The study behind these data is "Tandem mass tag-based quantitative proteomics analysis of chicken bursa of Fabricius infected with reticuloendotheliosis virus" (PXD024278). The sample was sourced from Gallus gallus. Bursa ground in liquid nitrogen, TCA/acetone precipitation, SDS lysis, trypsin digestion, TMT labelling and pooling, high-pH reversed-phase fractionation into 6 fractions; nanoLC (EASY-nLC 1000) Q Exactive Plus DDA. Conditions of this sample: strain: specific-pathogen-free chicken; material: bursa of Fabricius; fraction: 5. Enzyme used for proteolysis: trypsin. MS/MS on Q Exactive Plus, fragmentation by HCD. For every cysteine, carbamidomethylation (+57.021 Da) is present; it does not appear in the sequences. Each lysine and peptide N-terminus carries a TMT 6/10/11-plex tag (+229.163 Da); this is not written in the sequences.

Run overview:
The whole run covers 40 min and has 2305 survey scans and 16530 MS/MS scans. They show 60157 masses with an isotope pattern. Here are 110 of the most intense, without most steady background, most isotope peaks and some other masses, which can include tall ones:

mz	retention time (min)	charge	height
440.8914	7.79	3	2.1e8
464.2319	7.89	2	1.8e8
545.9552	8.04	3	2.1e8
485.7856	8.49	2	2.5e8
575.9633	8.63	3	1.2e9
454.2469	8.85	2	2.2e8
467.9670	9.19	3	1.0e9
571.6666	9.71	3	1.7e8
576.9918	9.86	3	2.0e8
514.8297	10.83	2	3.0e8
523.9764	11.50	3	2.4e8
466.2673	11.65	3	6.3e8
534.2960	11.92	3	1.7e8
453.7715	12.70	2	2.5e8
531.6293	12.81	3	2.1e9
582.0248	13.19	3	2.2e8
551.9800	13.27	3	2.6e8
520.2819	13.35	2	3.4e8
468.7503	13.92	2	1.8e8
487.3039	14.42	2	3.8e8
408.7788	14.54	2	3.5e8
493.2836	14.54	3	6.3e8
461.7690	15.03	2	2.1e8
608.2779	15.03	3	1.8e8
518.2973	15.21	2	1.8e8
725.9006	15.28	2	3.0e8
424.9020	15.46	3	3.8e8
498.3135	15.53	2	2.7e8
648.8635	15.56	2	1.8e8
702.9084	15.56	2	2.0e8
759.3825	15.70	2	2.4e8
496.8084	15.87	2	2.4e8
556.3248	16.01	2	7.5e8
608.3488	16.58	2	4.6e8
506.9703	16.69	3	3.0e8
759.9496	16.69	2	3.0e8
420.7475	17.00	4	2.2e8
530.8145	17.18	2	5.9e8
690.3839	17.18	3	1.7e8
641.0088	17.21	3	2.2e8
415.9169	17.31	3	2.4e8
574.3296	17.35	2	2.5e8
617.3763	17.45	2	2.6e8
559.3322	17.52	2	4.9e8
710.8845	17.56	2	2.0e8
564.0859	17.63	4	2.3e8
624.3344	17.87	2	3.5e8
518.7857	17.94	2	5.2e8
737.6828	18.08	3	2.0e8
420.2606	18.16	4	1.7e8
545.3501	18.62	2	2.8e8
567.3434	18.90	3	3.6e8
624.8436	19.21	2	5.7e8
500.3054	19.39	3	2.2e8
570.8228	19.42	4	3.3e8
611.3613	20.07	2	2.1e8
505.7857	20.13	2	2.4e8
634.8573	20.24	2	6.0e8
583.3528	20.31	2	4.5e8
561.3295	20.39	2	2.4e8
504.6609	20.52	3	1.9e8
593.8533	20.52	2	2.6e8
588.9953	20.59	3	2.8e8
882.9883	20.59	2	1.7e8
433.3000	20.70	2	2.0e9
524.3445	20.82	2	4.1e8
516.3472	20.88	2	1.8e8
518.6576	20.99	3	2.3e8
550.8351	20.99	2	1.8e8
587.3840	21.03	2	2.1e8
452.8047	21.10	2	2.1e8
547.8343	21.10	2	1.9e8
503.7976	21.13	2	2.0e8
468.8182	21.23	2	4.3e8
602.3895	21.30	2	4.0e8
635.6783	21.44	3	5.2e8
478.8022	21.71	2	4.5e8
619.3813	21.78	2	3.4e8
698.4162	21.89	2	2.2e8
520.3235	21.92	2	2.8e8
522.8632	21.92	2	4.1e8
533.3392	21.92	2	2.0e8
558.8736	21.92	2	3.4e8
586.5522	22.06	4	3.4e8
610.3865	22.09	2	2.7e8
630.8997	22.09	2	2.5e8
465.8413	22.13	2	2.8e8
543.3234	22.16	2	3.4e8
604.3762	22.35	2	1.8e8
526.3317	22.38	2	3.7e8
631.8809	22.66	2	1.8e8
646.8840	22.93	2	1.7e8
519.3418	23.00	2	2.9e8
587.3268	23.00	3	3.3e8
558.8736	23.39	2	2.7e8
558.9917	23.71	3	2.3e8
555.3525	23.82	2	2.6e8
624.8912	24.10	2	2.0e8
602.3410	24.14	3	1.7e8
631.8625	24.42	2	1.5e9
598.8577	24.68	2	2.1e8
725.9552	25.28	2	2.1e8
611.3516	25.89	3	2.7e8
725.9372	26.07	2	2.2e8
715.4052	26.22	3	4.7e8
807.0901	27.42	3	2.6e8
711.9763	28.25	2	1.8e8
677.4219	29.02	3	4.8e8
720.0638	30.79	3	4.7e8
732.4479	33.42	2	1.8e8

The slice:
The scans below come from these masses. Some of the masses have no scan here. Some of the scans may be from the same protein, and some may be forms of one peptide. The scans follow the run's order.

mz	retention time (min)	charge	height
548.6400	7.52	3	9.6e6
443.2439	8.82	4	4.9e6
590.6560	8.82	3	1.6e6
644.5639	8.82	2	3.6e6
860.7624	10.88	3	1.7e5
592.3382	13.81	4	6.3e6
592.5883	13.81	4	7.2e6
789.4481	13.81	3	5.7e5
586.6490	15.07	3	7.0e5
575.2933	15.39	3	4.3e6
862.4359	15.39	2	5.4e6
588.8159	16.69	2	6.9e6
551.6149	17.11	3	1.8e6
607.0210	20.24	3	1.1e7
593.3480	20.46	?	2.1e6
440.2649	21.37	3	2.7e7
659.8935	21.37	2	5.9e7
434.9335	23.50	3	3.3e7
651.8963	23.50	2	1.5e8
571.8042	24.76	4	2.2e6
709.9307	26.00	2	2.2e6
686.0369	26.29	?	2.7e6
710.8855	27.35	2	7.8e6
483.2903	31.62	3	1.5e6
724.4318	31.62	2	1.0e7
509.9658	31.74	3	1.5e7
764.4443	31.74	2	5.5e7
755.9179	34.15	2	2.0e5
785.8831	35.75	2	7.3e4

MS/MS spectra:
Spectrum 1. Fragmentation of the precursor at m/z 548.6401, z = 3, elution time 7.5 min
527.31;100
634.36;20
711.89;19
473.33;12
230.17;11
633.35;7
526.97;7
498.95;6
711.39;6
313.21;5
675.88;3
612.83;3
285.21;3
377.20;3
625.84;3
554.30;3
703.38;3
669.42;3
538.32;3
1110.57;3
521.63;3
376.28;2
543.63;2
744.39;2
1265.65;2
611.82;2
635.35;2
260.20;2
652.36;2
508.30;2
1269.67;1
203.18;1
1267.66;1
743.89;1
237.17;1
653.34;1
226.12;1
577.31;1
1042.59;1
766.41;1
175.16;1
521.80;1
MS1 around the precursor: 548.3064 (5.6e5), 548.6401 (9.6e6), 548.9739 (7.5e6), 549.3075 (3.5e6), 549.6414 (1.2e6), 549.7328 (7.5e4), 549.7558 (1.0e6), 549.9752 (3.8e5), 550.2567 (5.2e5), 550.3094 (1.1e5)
Candidate: M[Oxidation]PQNNQGRPK
How sure: 0.90
From: Nucleolin (NCL, P15771)
Assignments: whole tag (230.17) | y2++ (237.17) | y1 (376.28) | b1 (377.20) | y2 (473.33) | y7++ (521.80) | precursor-CH4SO+++ (527.31) | b3-CH4SO (538.32) | y8-NH3++ (577.31) | y9-NH3++ (625.84) | y9++ (634.36) | b4-CH4SO (652.36) | y4-NH3 (669.42) | y7 (1042.59)

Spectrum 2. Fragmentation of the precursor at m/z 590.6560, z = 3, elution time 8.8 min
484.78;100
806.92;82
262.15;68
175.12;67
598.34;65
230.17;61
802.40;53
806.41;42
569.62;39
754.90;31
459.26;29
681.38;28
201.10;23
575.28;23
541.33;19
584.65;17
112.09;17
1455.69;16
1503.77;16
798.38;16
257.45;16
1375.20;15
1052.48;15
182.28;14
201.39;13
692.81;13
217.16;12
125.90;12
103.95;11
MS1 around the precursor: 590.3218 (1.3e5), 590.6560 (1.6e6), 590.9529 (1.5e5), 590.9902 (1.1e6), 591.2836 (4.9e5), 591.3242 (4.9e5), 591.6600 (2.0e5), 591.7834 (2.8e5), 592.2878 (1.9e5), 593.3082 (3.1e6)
Candidate: HKEDLNPSESR
How sure: 0.85
From: CP2J2 protein (A0A8V1A6M7)
Assignments: immonium R-NH3 (112.09) | y1 (175.12) | whole tag (230.17) | y2 (262.15) | b4++ (484.78) | b5++ (541.33) | y5 (575.28) | precursor-H2O+++ (584.65) | b6++ (598.34) | b8-H2O++ (681.38) | b9++ (754.90) | y7 (802.40)

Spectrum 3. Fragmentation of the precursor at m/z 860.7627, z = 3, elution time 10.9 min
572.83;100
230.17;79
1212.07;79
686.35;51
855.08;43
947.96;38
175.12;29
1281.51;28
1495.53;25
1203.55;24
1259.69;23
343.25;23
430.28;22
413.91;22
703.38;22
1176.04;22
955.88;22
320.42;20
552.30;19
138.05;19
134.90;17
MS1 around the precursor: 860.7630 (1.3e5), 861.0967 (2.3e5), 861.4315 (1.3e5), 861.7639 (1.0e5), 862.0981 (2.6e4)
Candidate: LSSGEESNQCDTKPSQQAR
How sure: 0.90
From: BDP1ral transcription factor IIIB subunit (BDP1, A0A8V0YAS3)
Assignments: y1 (175.12) | whole tag (230.17) | b1 (343.25) | b2 (430.28) | y8++ (572.83) | y6 (686.35) | b5 (703.38) | precursor-NH3+++ (855.08) | b13++ (947.96) | y9 (1259.69)

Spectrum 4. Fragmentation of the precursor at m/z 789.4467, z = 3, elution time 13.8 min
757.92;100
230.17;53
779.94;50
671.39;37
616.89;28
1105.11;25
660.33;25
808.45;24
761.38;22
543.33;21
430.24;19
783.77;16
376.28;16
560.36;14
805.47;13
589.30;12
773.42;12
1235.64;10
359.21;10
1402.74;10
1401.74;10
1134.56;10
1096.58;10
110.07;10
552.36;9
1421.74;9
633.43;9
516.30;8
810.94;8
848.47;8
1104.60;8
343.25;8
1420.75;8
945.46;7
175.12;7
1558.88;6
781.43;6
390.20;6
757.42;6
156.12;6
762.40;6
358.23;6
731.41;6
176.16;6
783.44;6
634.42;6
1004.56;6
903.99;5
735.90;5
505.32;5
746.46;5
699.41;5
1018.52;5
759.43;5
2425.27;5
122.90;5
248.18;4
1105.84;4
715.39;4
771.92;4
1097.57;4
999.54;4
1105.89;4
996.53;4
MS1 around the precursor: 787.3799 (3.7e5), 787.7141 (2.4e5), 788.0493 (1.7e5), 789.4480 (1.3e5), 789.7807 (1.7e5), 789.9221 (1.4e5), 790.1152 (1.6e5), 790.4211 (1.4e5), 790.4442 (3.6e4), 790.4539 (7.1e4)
Candidate: EAIQHPNDEKLQEK
How sure: 0.99
From: a variant or close relative of CYFIP-related Rac1 interactor A (CYRIA, Q5ZI04)
Assignments: immonium H (110.07) | whole tag (230.17) | b1 (359.21) | y1 (376.28) | b2 (430.24) | y2 (505.32) | b3 (543.33) | y5++ (552.36) | y6++ (616.89) | b4 (671.39) | y8++ (731.41) | y4 (746.46) | y9++ (779.94) | precursor-H2O+++ (783.44) | precursor-NH3+++ (783.77) | b5 (808.45) | b10++ (810.94) | y10++ (848.47) | y11-NH3++ (903.99) | y13++ (1004.56) | b8 (1134.56) | y9 (1558.88)

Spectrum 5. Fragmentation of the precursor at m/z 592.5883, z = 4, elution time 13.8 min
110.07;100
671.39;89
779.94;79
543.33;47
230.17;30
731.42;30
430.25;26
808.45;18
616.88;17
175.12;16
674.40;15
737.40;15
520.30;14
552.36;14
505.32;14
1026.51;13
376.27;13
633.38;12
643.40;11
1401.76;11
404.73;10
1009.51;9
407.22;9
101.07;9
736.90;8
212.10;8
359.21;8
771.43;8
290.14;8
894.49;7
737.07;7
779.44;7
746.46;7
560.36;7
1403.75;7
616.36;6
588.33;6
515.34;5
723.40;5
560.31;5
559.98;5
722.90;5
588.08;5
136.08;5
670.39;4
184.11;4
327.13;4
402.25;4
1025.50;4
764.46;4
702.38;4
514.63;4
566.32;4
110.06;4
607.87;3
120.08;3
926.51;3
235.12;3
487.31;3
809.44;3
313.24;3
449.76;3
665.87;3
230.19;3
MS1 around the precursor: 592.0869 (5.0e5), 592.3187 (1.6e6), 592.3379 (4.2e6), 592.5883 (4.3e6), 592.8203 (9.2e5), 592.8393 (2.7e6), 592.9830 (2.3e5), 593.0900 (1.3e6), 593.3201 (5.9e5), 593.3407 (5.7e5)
Candidate: EAIQHPNDEKLQEK picked at isotope +1
How sure: 0.99
From: a variant or close relative of CYFIP-related Rac1 interactor A (CYRIA, Q5ZI04)
Assignments: immonium Q (101.07) | immonium H (110.07) | internal-PN-CO (184.11) | internal-PN (212.10) | whole tag (230.17) | internal-HP (235.12) | internal-PND (327.13) | b1 (359.21) | y1 (376.27) | a2 (402.25) | b5++ (404.73) | b2 (430.25) | y2-H2O (487.31) | y2 (505.32) | a3 (515.34) | y9+++ (520.30) | b3 (543.33) | y5++ (552.36) | precursor-NH3++++ (588.08) | precursor-NH3++++ isotope (588.33) | y6-H2O++ (607.87) | y3-NH3 (616.36) | y6++ (616.88) | y3 (633.38) | a4 (643.40) | y7-NH3++ (665.87) | b4 (671.39) | y7++ (674.40) | y8-NH3++ (722.90) | y8-NH3++ isotope (723.40) | y8++ (731.42) | y4 (746.46) | y9-NH3++ (771.43) | y9++ (779.94) | b5 (808.45) | internal-PNDEKL (926.51)

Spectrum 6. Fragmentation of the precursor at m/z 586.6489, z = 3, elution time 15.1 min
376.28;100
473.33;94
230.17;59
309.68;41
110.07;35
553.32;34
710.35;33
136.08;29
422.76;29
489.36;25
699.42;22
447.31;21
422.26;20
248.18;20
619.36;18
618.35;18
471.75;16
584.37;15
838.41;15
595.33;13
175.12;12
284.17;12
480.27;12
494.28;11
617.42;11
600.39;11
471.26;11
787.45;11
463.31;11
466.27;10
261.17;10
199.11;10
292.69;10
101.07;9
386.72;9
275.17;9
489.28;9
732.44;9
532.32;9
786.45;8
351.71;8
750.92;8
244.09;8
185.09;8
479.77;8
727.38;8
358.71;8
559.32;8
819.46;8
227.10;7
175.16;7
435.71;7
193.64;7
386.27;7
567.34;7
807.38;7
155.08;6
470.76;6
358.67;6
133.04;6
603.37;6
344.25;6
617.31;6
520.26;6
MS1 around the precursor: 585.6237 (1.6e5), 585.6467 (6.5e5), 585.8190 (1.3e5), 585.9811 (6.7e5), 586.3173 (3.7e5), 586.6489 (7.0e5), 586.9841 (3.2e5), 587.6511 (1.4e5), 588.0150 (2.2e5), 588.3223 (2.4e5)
Candidate: TYTDQTSDQIK
How sure: 0.99
From: Caspase 10 (CASP10, A0A8V0ZVC6)
Assignments: immonium Q (101.07) | immonium Y (136.08) | whole tag (230.17) | y1 (376.28) | y2 (489.36) | b2 (494.28) | b3 (595.33) | y3-NH3 (600.39) | y3 (617.42) | b4 (710.35) | y4 (732.44) | b5 (838.41)

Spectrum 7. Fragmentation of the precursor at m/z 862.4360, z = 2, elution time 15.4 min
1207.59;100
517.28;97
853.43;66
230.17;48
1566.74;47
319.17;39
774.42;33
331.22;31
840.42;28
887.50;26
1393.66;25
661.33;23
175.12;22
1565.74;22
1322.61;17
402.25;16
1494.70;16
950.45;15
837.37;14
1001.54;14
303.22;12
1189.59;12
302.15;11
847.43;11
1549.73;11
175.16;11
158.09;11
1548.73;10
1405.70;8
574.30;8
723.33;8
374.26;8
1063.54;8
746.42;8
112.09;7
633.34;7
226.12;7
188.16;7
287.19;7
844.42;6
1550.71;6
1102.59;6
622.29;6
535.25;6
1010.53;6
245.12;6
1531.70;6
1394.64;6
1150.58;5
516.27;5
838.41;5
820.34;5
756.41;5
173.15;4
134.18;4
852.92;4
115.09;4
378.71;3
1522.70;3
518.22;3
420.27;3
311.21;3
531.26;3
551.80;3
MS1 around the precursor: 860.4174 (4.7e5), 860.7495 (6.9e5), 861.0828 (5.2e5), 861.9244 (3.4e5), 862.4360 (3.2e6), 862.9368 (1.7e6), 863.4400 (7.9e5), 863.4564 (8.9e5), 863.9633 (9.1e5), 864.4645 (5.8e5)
Candidate: TADGSLLNTSSEGSR
How sure: 0.99
From: Fragile X messenger ribonucleoprotein 1 (FMR1, F1NF19)
Assignments: immonium R-NH3 (112.09) | y1-NH3 (158.09) | y1 (175.12) | whole tag (230.17) | y2-NH3 (245.12) | y3-NH3 (302.15) | a1 (303.22) | y3 (319.17) | b1 (331.22) | a2 (374.26) | b2 (402.25) | b3 (517.28) | y5-NH3 (518.22) | y5 (535.25) | b4 (574.30) | a5 (633.34) | b5 (661.33) | y7 (723.33) | a6 (746.42) | b6-H2O (756.41) | b6 (774.42) | y8-NH3 (820.34) | y8 (837.37) | precursor-H2O++ (853.43) | b7 (887.50) | y9 (950.45) | b8 (1001.54) | y10 (1063.54) | b9 (1102.59) | y12-H2O (1189.59) | y12 (1207.59) | y13 (1322.61) | y14 (1393.66) | b12 (1405.70)

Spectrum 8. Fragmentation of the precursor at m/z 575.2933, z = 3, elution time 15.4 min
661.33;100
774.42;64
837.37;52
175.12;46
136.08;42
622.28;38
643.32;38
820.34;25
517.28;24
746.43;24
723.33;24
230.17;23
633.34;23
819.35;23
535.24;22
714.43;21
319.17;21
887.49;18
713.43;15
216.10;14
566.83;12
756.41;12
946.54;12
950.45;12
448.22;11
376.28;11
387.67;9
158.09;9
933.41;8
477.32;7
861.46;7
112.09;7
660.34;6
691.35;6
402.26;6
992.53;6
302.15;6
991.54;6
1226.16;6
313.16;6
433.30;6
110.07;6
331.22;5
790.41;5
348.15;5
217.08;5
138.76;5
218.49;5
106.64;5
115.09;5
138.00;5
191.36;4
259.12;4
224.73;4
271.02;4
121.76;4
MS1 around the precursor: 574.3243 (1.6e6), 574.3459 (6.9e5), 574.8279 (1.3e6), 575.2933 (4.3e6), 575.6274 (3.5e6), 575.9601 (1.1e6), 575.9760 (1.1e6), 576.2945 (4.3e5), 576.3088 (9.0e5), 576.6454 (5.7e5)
The same neutral mass as scan 7, in a different charge state and at about the same time. Shared peaks include scan 7's b6, b7, y1, y3, y5, y7, y8 and y9.
Candidate: TADGSLLNTSSEGSR
How sure: 0.99
From: Fragile X messenger ribonucleoprotein 1 (FMR1, F1NF19)
Assignments: immonium R-NH3 (112.09) | y1-NH3 (158.09) | y1 (175.12) | y4-NH3++ (216.10) | internal-SE (217.08) | whole tag (230.17) | y5-H2O++ (259.12) | y3-NH3 (302.15) | y3 (319.17) | b1 (331.22) | b2 (402.26) | y4 (448.22) | b3 (517.28) | y5 (535.24) | y6 (622.28) | a5 (633.34) | b5-H2O (643.32) | b5 (661.33) | y7 (723.33) | b6-H2O (756.41) | b6 (774.42) | y8-H2O (819.35) | y8-NH3 (820.34) | y8 (837.37) | b7 (887.49) | y9 (950.45)

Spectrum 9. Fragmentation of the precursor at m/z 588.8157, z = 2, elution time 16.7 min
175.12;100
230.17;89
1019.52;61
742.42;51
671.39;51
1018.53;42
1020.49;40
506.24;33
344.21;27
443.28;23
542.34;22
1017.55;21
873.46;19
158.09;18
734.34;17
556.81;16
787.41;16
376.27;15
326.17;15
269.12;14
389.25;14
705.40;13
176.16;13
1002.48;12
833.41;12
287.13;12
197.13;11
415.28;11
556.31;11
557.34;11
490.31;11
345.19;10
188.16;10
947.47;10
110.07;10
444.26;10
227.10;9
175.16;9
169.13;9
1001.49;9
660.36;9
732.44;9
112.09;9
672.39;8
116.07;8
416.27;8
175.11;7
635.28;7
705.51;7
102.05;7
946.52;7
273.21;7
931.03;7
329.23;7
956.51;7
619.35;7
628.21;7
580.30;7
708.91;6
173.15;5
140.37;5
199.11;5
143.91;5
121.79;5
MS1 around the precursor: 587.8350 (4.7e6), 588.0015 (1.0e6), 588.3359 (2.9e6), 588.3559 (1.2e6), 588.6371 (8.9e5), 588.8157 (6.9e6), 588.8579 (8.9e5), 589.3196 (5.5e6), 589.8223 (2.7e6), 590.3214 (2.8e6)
Candidate: NVVEAMER
How sure: 0.99
From: Peptidyl-prolyl cis-trans isomerase (D0EKR3)
Assignments: immonium E (102.05) | immonium R-NH3 (112.09) | y1-NH3 (158.09) | y1 (175.12) | whole tag (230.17) | y2-NH3 (287.13) | b1 (344.21) | a2 (415.28) | b2 (443.28) | y4 (506.24) | b3 (542.34) | precursor-NH3++ (580.30) | y5 (635.28) | b4 (671.39) | y6 (734.34) | b5 (742.42) | y7 (833.41) | b6 (873.46)

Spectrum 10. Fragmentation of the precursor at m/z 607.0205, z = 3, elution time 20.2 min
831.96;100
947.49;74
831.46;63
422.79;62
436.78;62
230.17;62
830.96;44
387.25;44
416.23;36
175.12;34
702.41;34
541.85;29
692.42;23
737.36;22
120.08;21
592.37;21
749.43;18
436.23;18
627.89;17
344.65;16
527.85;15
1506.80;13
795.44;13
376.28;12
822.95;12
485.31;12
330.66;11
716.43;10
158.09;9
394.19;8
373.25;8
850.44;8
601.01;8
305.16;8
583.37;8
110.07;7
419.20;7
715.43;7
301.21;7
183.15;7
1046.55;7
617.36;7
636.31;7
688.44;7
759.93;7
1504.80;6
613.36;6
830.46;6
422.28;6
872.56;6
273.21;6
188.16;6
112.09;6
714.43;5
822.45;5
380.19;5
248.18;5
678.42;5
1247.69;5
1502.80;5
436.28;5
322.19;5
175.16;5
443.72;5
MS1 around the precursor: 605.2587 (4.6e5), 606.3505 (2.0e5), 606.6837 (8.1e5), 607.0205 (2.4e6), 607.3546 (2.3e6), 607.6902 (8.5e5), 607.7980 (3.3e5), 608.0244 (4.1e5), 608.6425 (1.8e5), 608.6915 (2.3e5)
Candidate: ADKVPITAENFR
How sure: 0.99
From: Peptidyl-prolyl cis-trans isomerase (D0EKR3)
Assignments: immonium R-NH3 (112.09) | immonium F (120.08) | y1-NH3 (158.09) | y1 (175.12) | whole tag (230.17) | a1 (273.21) | b1 (301.21) | y2-NH3 (305.16) | y2 (322.19) | b3++ (387.25) | b2 (416.23) | y3-NH3 (419.20) | y3 (436.23) | b4++ (436.78) | b5++ (485.31) | b6++ (541.85) | b7-H2O++ (583.37) | b7++ (592.37) | precursor-H2O+++ (601.01) | b8++ (627.89) | y5 (636.31) | b9++ (692.42) | y10++ (702.41) | y6 (737.36) | b10++ (749.43) | y11++ (759.93) | y7 (850.44) | b4 (872.56) | y8 (947.49) | y9 (1046.55)

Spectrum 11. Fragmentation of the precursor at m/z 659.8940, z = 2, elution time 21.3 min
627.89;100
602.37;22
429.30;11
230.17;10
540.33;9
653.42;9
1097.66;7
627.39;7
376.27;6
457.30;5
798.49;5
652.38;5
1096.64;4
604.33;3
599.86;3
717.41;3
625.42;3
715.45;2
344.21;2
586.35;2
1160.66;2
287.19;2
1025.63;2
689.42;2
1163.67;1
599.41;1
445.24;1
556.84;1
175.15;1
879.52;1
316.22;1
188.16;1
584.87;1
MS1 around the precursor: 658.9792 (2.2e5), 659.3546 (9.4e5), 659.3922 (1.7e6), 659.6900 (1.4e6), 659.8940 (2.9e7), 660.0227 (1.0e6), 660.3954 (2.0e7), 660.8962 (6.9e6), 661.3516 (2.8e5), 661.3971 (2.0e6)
Candidate: GGIM[Oxidation]IPEK
How sure: 0.99
From: 10 kDa heat shock protein, mitochondrial (HSPE1, A0A8V0YR61)
Assignments: whole tag (230.17) | b1 (287.19) | a2 (316.22) | b2 (344.21) | y1 (376.27) | a3 (429.30) | b3 (457.30) | b4-CH4SO (540.33) | y3 (602.37) | b4 (604.33) | precursor-CH4SO++ (627.89) | b5-CH4SO (653.42) | a5 (689.42) | y4 (715.45) | b5 (717.41) | y5-CH4SO (798.49)

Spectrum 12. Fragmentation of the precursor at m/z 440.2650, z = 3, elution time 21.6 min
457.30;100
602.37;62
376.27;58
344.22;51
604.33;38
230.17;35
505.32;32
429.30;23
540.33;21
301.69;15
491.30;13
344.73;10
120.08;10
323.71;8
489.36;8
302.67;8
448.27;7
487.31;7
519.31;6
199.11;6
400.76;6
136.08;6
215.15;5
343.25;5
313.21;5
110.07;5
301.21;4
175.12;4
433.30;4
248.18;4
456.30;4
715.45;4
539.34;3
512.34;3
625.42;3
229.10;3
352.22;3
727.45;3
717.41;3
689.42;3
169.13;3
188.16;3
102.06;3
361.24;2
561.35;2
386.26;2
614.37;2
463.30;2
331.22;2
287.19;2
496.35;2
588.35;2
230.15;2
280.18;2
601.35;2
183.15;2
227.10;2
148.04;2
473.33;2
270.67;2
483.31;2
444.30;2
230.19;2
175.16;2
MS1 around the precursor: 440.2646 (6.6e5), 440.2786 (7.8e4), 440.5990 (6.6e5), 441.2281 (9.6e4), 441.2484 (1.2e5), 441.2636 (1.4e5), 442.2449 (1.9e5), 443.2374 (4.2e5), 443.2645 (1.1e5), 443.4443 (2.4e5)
Same neutral mass as scan 11, in a different charge state and at about the same time. Shared peaks include scan 11's b1, b3, b4, b5, y1, y3 and y4.
Candidate: GGIM[Oxidation]IPEK
How sure: 0.99
From: 10 kDa heat shock protein, mitochondrial (HSPE1, A0A8V0YR61)
Assignments: immonium E (102.06) | internal-PE-CO (199.11) | internal-PE (227.10) | whole tag (230.17) | b1 (287.19) | y3++ (301.69) | y1 (376.27) | a3 (429.30) | b3 (457.30) | y2-H2O (487.31) | y2 (505.32) | b4-CH4SO (540.33) | y3 (602.37) | b4 (604.33) | a5 (689.42) | y4 (715.45) | b5 (717.41)

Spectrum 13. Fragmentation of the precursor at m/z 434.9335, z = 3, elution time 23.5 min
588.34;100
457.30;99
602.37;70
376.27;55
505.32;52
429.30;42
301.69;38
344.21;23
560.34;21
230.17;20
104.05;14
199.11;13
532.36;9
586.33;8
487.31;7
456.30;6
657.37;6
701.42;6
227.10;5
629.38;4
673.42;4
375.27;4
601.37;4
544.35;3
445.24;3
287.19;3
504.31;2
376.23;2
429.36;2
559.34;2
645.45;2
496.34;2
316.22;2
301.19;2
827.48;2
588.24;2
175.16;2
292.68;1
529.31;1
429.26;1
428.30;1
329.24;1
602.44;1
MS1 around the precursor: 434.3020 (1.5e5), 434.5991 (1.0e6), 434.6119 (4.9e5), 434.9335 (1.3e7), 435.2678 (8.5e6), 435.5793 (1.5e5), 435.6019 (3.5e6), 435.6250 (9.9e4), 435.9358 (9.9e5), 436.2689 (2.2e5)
Against scan 12, the neutral mass is about 15.99 Da lighter. Shared peaks include that scan's b1, b3, y1, y2, y3 and y3++. Moved by the same mass: that scan's b4 to 588.34, b5 to 701.42.
Candidate: GGIMIPEK
How sure: 0.99
From: 10 kDa heat shock protein, mitochondrial (HSPE1, A0A8V0YR61)
Assignments: immonium M (104.05) | internal-PE-CO (199.11) | internal-PE (227.10) | whole tag (230.17) | b1 (287.19) | y3-H2O++ (292.68) | y3++ (301.69) | a2 (316.22) | b2 (344.21) | y1 (376.27) | precursor-NH3+++ (429.26) | a3 (429.30) | b3 (457.30) | y2-H2O (487.31) | y2 (505.32) | a4 (560.34) | b4 (588.34) | y3 (602.37) | a5 (673.42) | b5 (701.42)

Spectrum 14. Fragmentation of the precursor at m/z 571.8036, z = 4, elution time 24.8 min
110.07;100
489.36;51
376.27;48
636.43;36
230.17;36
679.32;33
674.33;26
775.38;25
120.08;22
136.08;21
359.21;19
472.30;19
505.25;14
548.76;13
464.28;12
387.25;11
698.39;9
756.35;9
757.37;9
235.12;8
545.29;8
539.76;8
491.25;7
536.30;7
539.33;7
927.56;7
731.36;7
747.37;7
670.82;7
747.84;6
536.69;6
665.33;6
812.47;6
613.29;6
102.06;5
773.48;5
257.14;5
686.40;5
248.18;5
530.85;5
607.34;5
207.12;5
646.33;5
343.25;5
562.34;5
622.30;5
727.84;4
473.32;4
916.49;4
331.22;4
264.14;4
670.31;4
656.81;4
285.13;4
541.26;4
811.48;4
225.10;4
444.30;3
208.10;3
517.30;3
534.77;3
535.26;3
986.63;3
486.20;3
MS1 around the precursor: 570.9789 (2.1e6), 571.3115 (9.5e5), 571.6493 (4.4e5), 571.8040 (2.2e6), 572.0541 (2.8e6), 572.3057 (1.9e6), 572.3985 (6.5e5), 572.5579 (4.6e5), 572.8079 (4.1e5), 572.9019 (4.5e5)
Candidate: EWETPHSFNPGHFLK
How sure: 0.99
From: CP2J2 protein (A0A8V1A6M7)
Assignments: immonium E (102.06) | immonium H (110.07) | immonium F (120.08) | internal-PH-CO (207.12) | internal-HS (225.10) | whole tag (230.17) | internal-PH (235.12) | internal-HF-CO (257.14) | internal-HF (285.13) | a1 (331.22) | b1 (359.21) | y1 (376.27) | y4++ (387.25) | y6++ (464.28) | internal-HSFN (486.20) | y2 (489.36) | b6++ (505.25) | a2 (517.30) | b7-H2O++ (539.76) | b2 (545.29) | b7++ (548.76) | b8-H2O++ (613.29) | b8++ (622.30) | y3 (636.43) | a3 (646.33) | b9-H2O++ (670.31) | b9-NH3++ (670.82) | b3 (674.33) | b9++ (679.32) | b10++ (727.84) | b11-NH3++ (747.84) | b11++ (756.35) | b4-H2O (757.37) | y4 (773.48) | b4 (775.38) | y6 (927.56)

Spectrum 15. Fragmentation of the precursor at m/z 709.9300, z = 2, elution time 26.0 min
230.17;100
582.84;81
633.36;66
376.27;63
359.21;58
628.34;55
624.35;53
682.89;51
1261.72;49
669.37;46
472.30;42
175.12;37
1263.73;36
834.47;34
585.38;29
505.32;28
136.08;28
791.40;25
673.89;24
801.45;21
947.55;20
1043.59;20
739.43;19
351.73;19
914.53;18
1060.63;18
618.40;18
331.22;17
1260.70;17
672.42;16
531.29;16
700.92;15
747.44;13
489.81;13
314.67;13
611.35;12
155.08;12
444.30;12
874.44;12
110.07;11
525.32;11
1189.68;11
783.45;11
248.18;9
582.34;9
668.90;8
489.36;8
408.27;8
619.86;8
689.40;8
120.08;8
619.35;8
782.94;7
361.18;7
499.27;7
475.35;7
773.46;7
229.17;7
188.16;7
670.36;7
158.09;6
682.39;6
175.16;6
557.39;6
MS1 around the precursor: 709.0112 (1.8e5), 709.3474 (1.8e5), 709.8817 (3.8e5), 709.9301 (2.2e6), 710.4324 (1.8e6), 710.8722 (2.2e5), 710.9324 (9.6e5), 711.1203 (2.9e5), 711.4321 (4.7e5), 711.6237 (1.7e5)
Candidate: EIISELEK
How sure: 0.80
Lower-ranked matches: EILSEIEK - 0.20
From: BAR/IMD domain-containing adapter protein 2-like 1 (BAIAP2L1, A0A8V0ZG68)
Assignments for the leading candidate: whole tag (230.17) | a1 (331.22) | b1 (359.21) | y1 (376.27) | a2 (444.30) | b2 (472.30) | y2 (505.32) | a3 (557.39) | b3 (585.38) | y3 (618.40) | b4 (672.42) | precursor-H2O++ (700.92) | y4 (747.44) | a5 (773.46) | b5-H2O (783.45) | b5 (801.45) | y5 (834.47) | b6 (914.53) | y6 (947.55) | b7 (1043.59) | y7 (1060.63)

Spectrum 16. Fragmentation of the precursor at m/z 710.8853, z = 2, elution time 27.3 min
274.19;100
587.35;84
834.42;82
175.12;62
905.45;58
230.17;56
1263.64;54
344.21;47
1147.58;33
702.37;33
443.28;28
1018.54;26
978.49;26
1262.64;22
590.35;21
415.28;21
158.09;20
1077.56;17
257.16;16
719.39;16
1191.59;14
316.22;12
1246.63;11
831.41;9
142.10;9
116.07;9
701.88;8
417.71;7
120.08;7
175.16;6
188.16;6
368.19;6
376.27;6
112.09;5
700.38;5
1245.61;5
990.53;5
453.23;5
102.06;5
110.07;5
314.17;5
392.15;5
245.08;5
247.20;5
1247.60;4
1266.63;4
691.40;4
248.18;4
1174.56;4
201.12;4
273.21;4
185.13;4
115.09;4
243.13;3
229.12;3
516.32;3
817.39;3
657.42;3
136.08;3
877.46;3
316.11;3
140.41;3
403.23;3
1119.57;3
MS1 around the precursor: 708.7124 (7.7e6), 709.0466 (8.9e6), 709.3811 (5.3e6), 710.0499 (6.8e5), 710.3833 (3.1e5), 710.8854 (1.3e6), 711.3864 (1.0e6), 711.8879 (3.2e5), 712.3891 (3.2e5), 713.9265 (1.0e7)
Candidate: NVFEN[Deamidated]ALEVR
How sure: 0.99
From: Nucleolin (NCL, P15771)
Assignments: immonium E (102.06) | immonium R-NH3 (112.09) | immonium F (120.08) | y1-NH3 (158.09) | y1 (175.12) | internal-AL (185.13) | internal-EV-CO (201.12) | internal-EV (229.12) | whole tag (230.17) | internal-LE (243.13) | internal-EN[Deamidated] (245.08) | y2-NH3 (257.16) | y2 (274.19) | internal-ALE (314.17) | internal-EN[Deamidated]A (316.11) | a1 (316.22) | b1 (344.21) | internal-FEN[Deamidated] (392.15) | y3 (403.23) | a2 (415.28) | b2 (443.28) | y4 (516.32) | y5 (587.35) | b3 (590.35) | a4 (691.40) | precursor-H2O++ (701.88) | y6 (702.37) | b4 (719.39) | b5-NH3 (817.39) | y7 (831.41) | b5 (834.42) | a6 (877.46) | b6 (905.45) | y8 (978.49) | b7 (1018.54) | y9 (1077.56) | b8 (1147.58)

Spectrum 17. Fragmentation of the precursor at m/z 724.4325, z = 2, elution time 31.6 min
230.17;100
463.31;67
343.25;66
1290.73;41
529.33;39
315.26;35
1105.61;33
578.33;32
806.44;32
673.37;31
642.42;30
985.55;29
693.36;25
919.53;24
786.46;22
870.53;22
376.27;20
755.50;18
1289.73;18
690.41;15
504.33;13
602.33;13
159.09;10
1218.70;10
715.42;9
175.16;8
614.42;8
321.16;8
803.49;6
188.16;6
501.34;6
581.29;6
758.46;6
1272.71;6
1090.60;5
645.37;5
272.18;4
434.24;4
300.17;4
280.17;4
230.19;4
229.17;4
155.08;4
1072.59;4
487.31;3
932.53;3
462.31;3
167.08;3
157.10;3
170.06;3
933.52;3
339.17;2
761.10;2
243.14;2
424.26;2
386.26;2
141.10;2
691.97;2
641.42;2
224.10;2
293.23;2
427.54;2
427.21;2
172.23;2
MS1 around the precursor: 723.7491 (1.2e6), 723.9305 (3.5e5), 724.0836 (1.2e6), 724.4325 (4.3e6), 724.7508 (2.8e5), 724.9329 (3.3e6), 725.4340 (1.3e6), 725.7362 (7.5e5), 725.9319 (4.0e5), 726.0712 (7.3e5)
Candidate: LWLLDDSK
How sure: 0.99
From: Cytoplasmic protein (NCK1, F1P4Q4)
Assignments: immonium W (159.09) | whole tag (230.17) | internal-WL-CO (272.18) | internal-WL (300.17) | a1 (315.26) | b1 (343.25) | y1 (376.27) | y2 (463.31) | a2 (501.34) | b2 (529.33) | y3 (578.33) | a3 (614.42) | b3 (642.42) | y4 (693.36) | precursor-H2O++ (715.42) | b4 (755.50) | y5 (806.44) | b5 (870.53) | y6 (919.53) | b6 (985.55) | b7 (1072.59) | y7 (1105.61)
Likely also present: GVSEALPGPSLELWQK (3+), giving b2 (386.26) | y2 (504.33) | b4 (602.33) | b5 (673.37) | y3 (690.41) | b6 (786.46) | y4 (803.49) | y5 (932.53)

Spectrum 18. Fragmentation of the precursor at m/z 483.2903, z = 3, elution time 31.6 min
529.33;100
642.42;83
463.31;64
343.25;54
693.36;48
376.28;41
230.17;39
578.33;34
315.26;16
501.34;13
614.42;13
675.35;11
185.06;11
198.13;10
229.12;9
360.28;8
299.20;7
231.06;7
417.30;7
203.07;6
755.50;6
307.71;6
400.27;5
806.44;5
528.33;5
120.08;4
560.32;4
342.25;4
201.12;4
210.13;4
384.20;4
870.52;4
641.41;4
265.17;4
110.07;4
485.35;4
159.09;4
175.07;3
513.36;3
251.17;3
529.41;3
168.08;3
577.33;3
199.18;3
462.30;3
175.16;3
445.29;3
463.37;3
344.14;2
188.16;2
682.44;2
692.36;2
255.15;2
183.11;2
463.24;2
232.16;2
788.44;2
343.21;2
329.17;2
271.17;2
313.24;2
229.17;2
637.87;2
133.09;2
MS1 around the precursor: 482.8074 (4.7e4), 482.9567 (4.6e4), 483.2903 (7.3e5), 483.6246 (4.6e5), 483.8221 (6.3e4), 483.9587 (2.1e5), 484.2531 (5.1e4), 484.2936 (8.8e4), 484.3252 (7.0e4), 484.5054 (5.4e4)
Same neutral mass as scan 17, in a different charge state and at about the same time. The peaks in common include that scan's b3, b4, b5, y1, y2, y3, y4 and y5.
Candidate: LWLLDDSK
How sure: 0.99
From: Cytoplasmic protein (NCK1, F1P4Q4)
Assignments: immonium W (159.09) | internal-DS-CO (175.07) | internal-DS-H2O (185.06) | internal-LD-CO (201.12) | internal-DS (203.07) | internal-LD (229.12) | whole tag (230.17) | internal-DD (231.06) | y2++ (232.16) | a1 (315.26) | b1 (343.25) | internal-LDD (344.14) | y1 (376.28) | y2-H2O (445.29) | y2 (463.31) | a2 (501.34) | b2 (529.33) | y3-H2O (560.32) | y3 (578.33) | a3 (614.42) | b3 (642.42) | y4-H2O (675.35) | y4 (693.36) | b4 (755.50) | y5 (806.44) | b5 (870.52)

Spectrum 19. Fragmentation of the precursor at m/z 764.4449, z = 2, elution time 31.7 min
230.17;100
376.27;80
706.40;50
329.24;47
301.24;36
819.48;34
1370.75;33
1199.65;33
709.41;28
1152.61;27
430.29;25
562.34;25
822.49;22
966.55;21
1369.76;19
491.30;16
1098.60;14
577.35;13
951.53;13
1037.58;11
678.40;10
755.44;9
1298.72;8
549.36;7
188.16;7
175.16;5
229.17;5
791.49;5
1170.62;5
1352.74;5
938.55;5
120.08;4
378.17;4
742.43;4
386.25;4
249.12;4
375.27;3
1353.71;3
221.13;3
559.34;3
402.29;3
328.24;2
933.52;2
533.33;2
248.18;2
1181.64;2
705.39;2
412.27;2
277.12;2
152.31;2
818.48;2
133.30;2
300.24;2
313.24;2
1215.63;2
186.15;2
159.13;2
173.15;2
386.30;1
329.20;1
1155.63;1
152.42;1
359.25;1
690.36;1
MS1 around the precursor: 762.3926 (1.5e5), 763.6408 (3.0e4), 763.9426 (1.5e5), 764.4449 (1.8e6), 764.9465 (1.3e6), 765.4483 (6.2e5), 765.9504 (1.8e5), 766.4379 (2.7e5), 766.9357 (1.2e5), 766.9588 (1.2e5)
Candidate: VTFELFADK
How sure: 0.99
From: Peptidyl-prolyl cis-trans isomerase (D0EKR3)
Assignments: immonium F (120.08) | internal-TF-CO (221.13) | whole tag (230.17) | internal-TF (249.12) | internal-FE (277.12) | a1 (301.24) | b1 (329.24) | y1-NH3 (359.25) | y1 (376.27) | internal-TFE (378.17) | a2 (402.29) | b2-H2O (412.27) | b2 (430.29) | y2 (491.30) | a3 (549.36) | b3-H2O (559.34) | y3 (562.34) | b3 (577.35) | a4 (678.40) | b4 (706.40) | y4 (709.41) | precursor-H2O++ (755.44) | a5 (791.49) | b5 (819.48) | y5 (822.49) | y6-H2O (933.52) | a6 (938.55) | y6 (951.53) | b6 (966.55) | b7 (1037.58) | y7 (1098.60) | b8 (1152.61) | y8-H2O (1181.64) | y8 (1199.65)

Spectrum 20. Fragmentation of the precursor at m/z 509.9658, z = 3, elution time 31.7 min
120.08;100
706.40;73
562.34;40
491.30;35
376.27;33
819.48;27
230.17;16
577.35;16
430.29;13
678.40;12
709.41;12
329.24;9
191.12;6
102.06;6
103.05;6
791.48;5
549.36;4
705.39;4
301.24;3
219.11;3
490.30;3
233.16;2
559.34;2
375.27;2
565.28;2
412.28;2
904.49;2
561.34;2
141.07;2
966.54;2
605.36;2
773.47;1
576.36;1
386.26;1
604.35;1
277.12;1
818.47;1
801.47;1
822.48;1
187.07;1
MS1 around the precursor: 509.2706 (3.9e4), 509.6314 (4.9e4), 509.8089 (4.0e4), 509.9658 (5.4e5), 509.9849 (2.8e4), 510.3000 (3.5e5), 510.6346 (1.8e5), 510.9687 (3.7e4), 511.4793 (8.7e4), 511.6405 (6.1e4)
Same neutral mass as scan 19, at another charge and at about the same time. The peaks in common include scan 19's b4, b5, b6, y1, y2, y3, y4 and y5.
Candidate: VTFELFADK
How sure: 0.99
From: Peptidyl-prolyl cis-trans isomerase (D0EKR3)
Assignments: immonium E (102.06) | immonium F (120.08) | internal-AD (187.07) | internal-FA-CO (191.12) | internal-FA (219.11) | whole tag (230.17) | internal-FE (277.12) | a1 (301.24) | b1 (329.24) | y1 (376.27) | b2-H2O (412.28) | b2 (430.29) | y2 (491.30) | a3 (549.36) | b3-H2O (559.34) | y3 (562.34) | b3 (577.35) | a4 (678.40) | b4 (706.40) | y4 (709.41) | a5 (791.48) | b5-H2O (801.47) | b5 (819.48) | y5 (822.48) | b6 (966.54)

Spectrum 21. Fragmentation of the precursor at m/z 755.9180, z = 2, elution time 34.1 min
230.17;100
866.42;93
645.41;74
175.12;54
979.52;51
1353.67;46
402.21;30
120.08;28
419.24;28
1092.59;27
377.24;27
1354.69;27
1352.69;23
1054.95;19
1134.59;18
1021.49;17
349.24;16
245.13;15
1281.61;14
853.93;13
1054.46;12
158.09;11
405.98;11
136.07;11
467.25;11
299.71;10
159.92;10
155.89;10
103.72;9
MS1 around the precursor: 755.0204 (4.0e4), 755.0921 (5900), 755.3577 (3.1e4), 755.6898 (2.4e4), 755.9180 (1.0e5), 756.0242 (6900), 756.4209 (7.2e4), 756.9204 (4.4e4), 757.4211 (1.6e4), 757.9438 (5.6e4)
Candidate: FLCTDLIPFR
How sure: 0.99
From: Caspase 10 (CASP10, A0A8V0ZVC6)
Assignments: immonium F (120.08) | y1-NH3 (158.09) | y1 (175.12) | whole tag (230.17) | internal-PF (245.13) | a1 (349.24) | b1 (377.24) | y3-NH3 (402.21) | y3 (419.24) | y5 (645.41) | b5 (866.42) | b7 (1092.59) | y9 (1134.59)

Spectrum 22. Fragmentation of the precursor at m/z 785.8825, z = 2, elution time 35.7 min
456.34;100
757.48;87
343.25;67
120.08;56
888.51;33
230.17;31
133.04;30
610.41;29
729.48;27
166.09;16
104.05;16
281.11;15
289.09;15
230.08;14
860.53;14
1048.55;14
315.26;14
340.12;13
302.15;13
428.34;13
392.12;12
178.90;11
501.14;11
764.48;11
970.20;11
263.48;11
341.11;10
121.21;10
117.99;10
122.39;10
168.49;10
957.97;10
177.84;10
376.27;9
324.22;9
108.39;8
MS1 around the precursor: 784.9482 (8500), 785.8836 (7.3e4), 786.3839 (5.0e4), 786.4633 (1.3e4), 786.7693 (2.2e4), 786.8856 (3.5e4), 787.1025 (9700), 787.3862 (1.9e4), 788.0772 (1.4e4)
Candidate: IIPGFMCQGGDF
How sure: 0.99
From: Peptidyl-prolyl cis-trans isomerase (D0EKR3)
Assignments: immonium M (104.05) | immonium F (120.08) | immonium C(cam) (133.04) | y1 (166.09) | internal-GGD (230.08) | whole tag (230.17) | y2 (281.11) | internal-CQ (289.09) | internal-PGF (302.15) | a1 (315.26) | b1 (343.25) | a2 (428.34) | b2 (456.34) | b4 (610.41) | a5 (729.48) | b5 (757.48) | a6 (860.53) | b6 (888.51) | b7 (1048.55)

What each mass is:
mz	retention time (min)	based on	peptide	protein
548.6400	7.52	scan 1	M[Oxidation]PQNNQGRPK	NCL
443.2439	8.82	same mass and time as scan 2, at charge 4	HKEDLNPSESR	CP2J2 protein (A0A8V1A6M7)
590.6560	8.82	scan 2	HKEDLNPSESR	CP2J2 protein (A0A8V1A6M7)
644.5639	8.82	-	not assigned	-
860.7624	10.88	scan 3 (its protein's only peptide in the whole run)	LSSGEESNQCDTKPSQQAR	BDP1 (rests on one peptide)
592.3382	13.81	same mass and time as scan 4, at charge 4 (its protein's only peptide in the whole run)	EAIQHPNDEKLQEK	a variant or close relative of CYRIA (rests on one peptide)
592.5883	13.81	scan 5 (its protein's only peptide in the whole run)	EAIQHPNDEKLQEK picked at isotope +1	a variant or close relative of CYRIA (rests on one peptide)
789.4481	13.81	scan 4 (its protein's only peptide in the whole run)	EAIQHPNDEKLQEK	a variant or close relative of CYRIA (rests on one peptide)
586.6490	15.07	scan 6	TYTDQTSDQIK	CASP10
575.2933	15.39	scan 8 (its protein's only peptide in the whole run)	TADGSLLNTSSEGSR	FMR1 (rests on one peptide)
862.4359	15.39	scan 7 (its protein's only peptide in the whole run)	TADGSLLNTSSEGSR	FMR1 (rests on one peptide)
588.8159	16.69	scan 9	NVVEAMER	Peptidyl-prolyl cis-trans isomerase (D0EKR3)
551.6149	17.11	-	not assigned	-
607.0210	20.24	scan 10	ADKVPITAENFR	Peptidyl-prolyl cis-trans isomerase (D0EKR3)
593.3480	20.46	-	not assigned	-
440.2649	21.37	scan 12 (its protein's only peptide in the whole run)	GGIM[Oxidation]IPEK	HSPE1 (rests on one peptide)
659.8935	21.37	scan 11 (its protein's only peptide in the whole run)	GGIM[Oxidation]IPEK	HSPE1 (rests on one peptide)
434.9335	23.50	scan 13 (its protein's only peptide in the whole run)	GGIMIPEK	HSPE1 (rests on one peptide)
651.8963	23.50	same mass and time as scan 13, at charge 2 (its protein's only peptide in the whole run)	GGIMIPEK	HSPE1 (rests on one peptide)
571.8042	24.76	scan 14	EWETPHSFNPGHFLK	CP2J2 protein (A0A8V1A6M7)
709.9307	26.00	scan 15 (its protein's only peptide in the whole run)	EIISELEK (I or L uncertain)	BAIAP2L1 (rests on one peptide)
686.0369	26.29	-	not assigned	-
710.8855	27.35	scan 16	NVFEN[Deamidated]ALEVR	NCL
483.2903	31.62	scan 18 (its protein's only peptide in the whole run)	LWLLDDSK	NCK1 (rests on one peptide)
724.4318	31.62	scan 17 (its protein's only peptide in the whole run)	LWLLDDSK	NCK1 (rests on one peptide)
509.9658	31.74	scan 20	VTFELFADK	Peptidyl-prolyl cis-trans isomerase (D0EKR3)
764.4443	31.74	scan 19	VTFELFADK	Peptidyl-prolyl cis-trans isomerase (D0EKR3)
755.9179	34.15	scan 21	FLCTDLIPFR	CASP10
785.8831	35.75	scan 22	IIPGFMCQGGDF	Peptidyl-prolyl cis-trans isomerase (D0EKR3)

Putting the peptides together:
- Scans 1 and 16: 2 peptides of Nucleolin (NCL, P15771). These scans cover residues 389-398 and 489-498 of its 694 residues.
- Scans 2 and 14: 2 peptides of CP2J2 protein (A0A8V1A6M7). These scans cover residues 258-268 and 404-418 of its 444 residues.
- Scans 6 and 21: 2 peptides of Caspase 10 (CASP10, A0A8V0ZVC6). These scans cover residues 30-39 and 331-341 of its 537 residues.
- Scans 9, 10, 19, 20 and 22: 4 peptides of Peptidyl-prolyl cis-trans isomerase (D0EKR3). These scans cover residues 20-37, 56-67 and 137-144 of its 165 residues.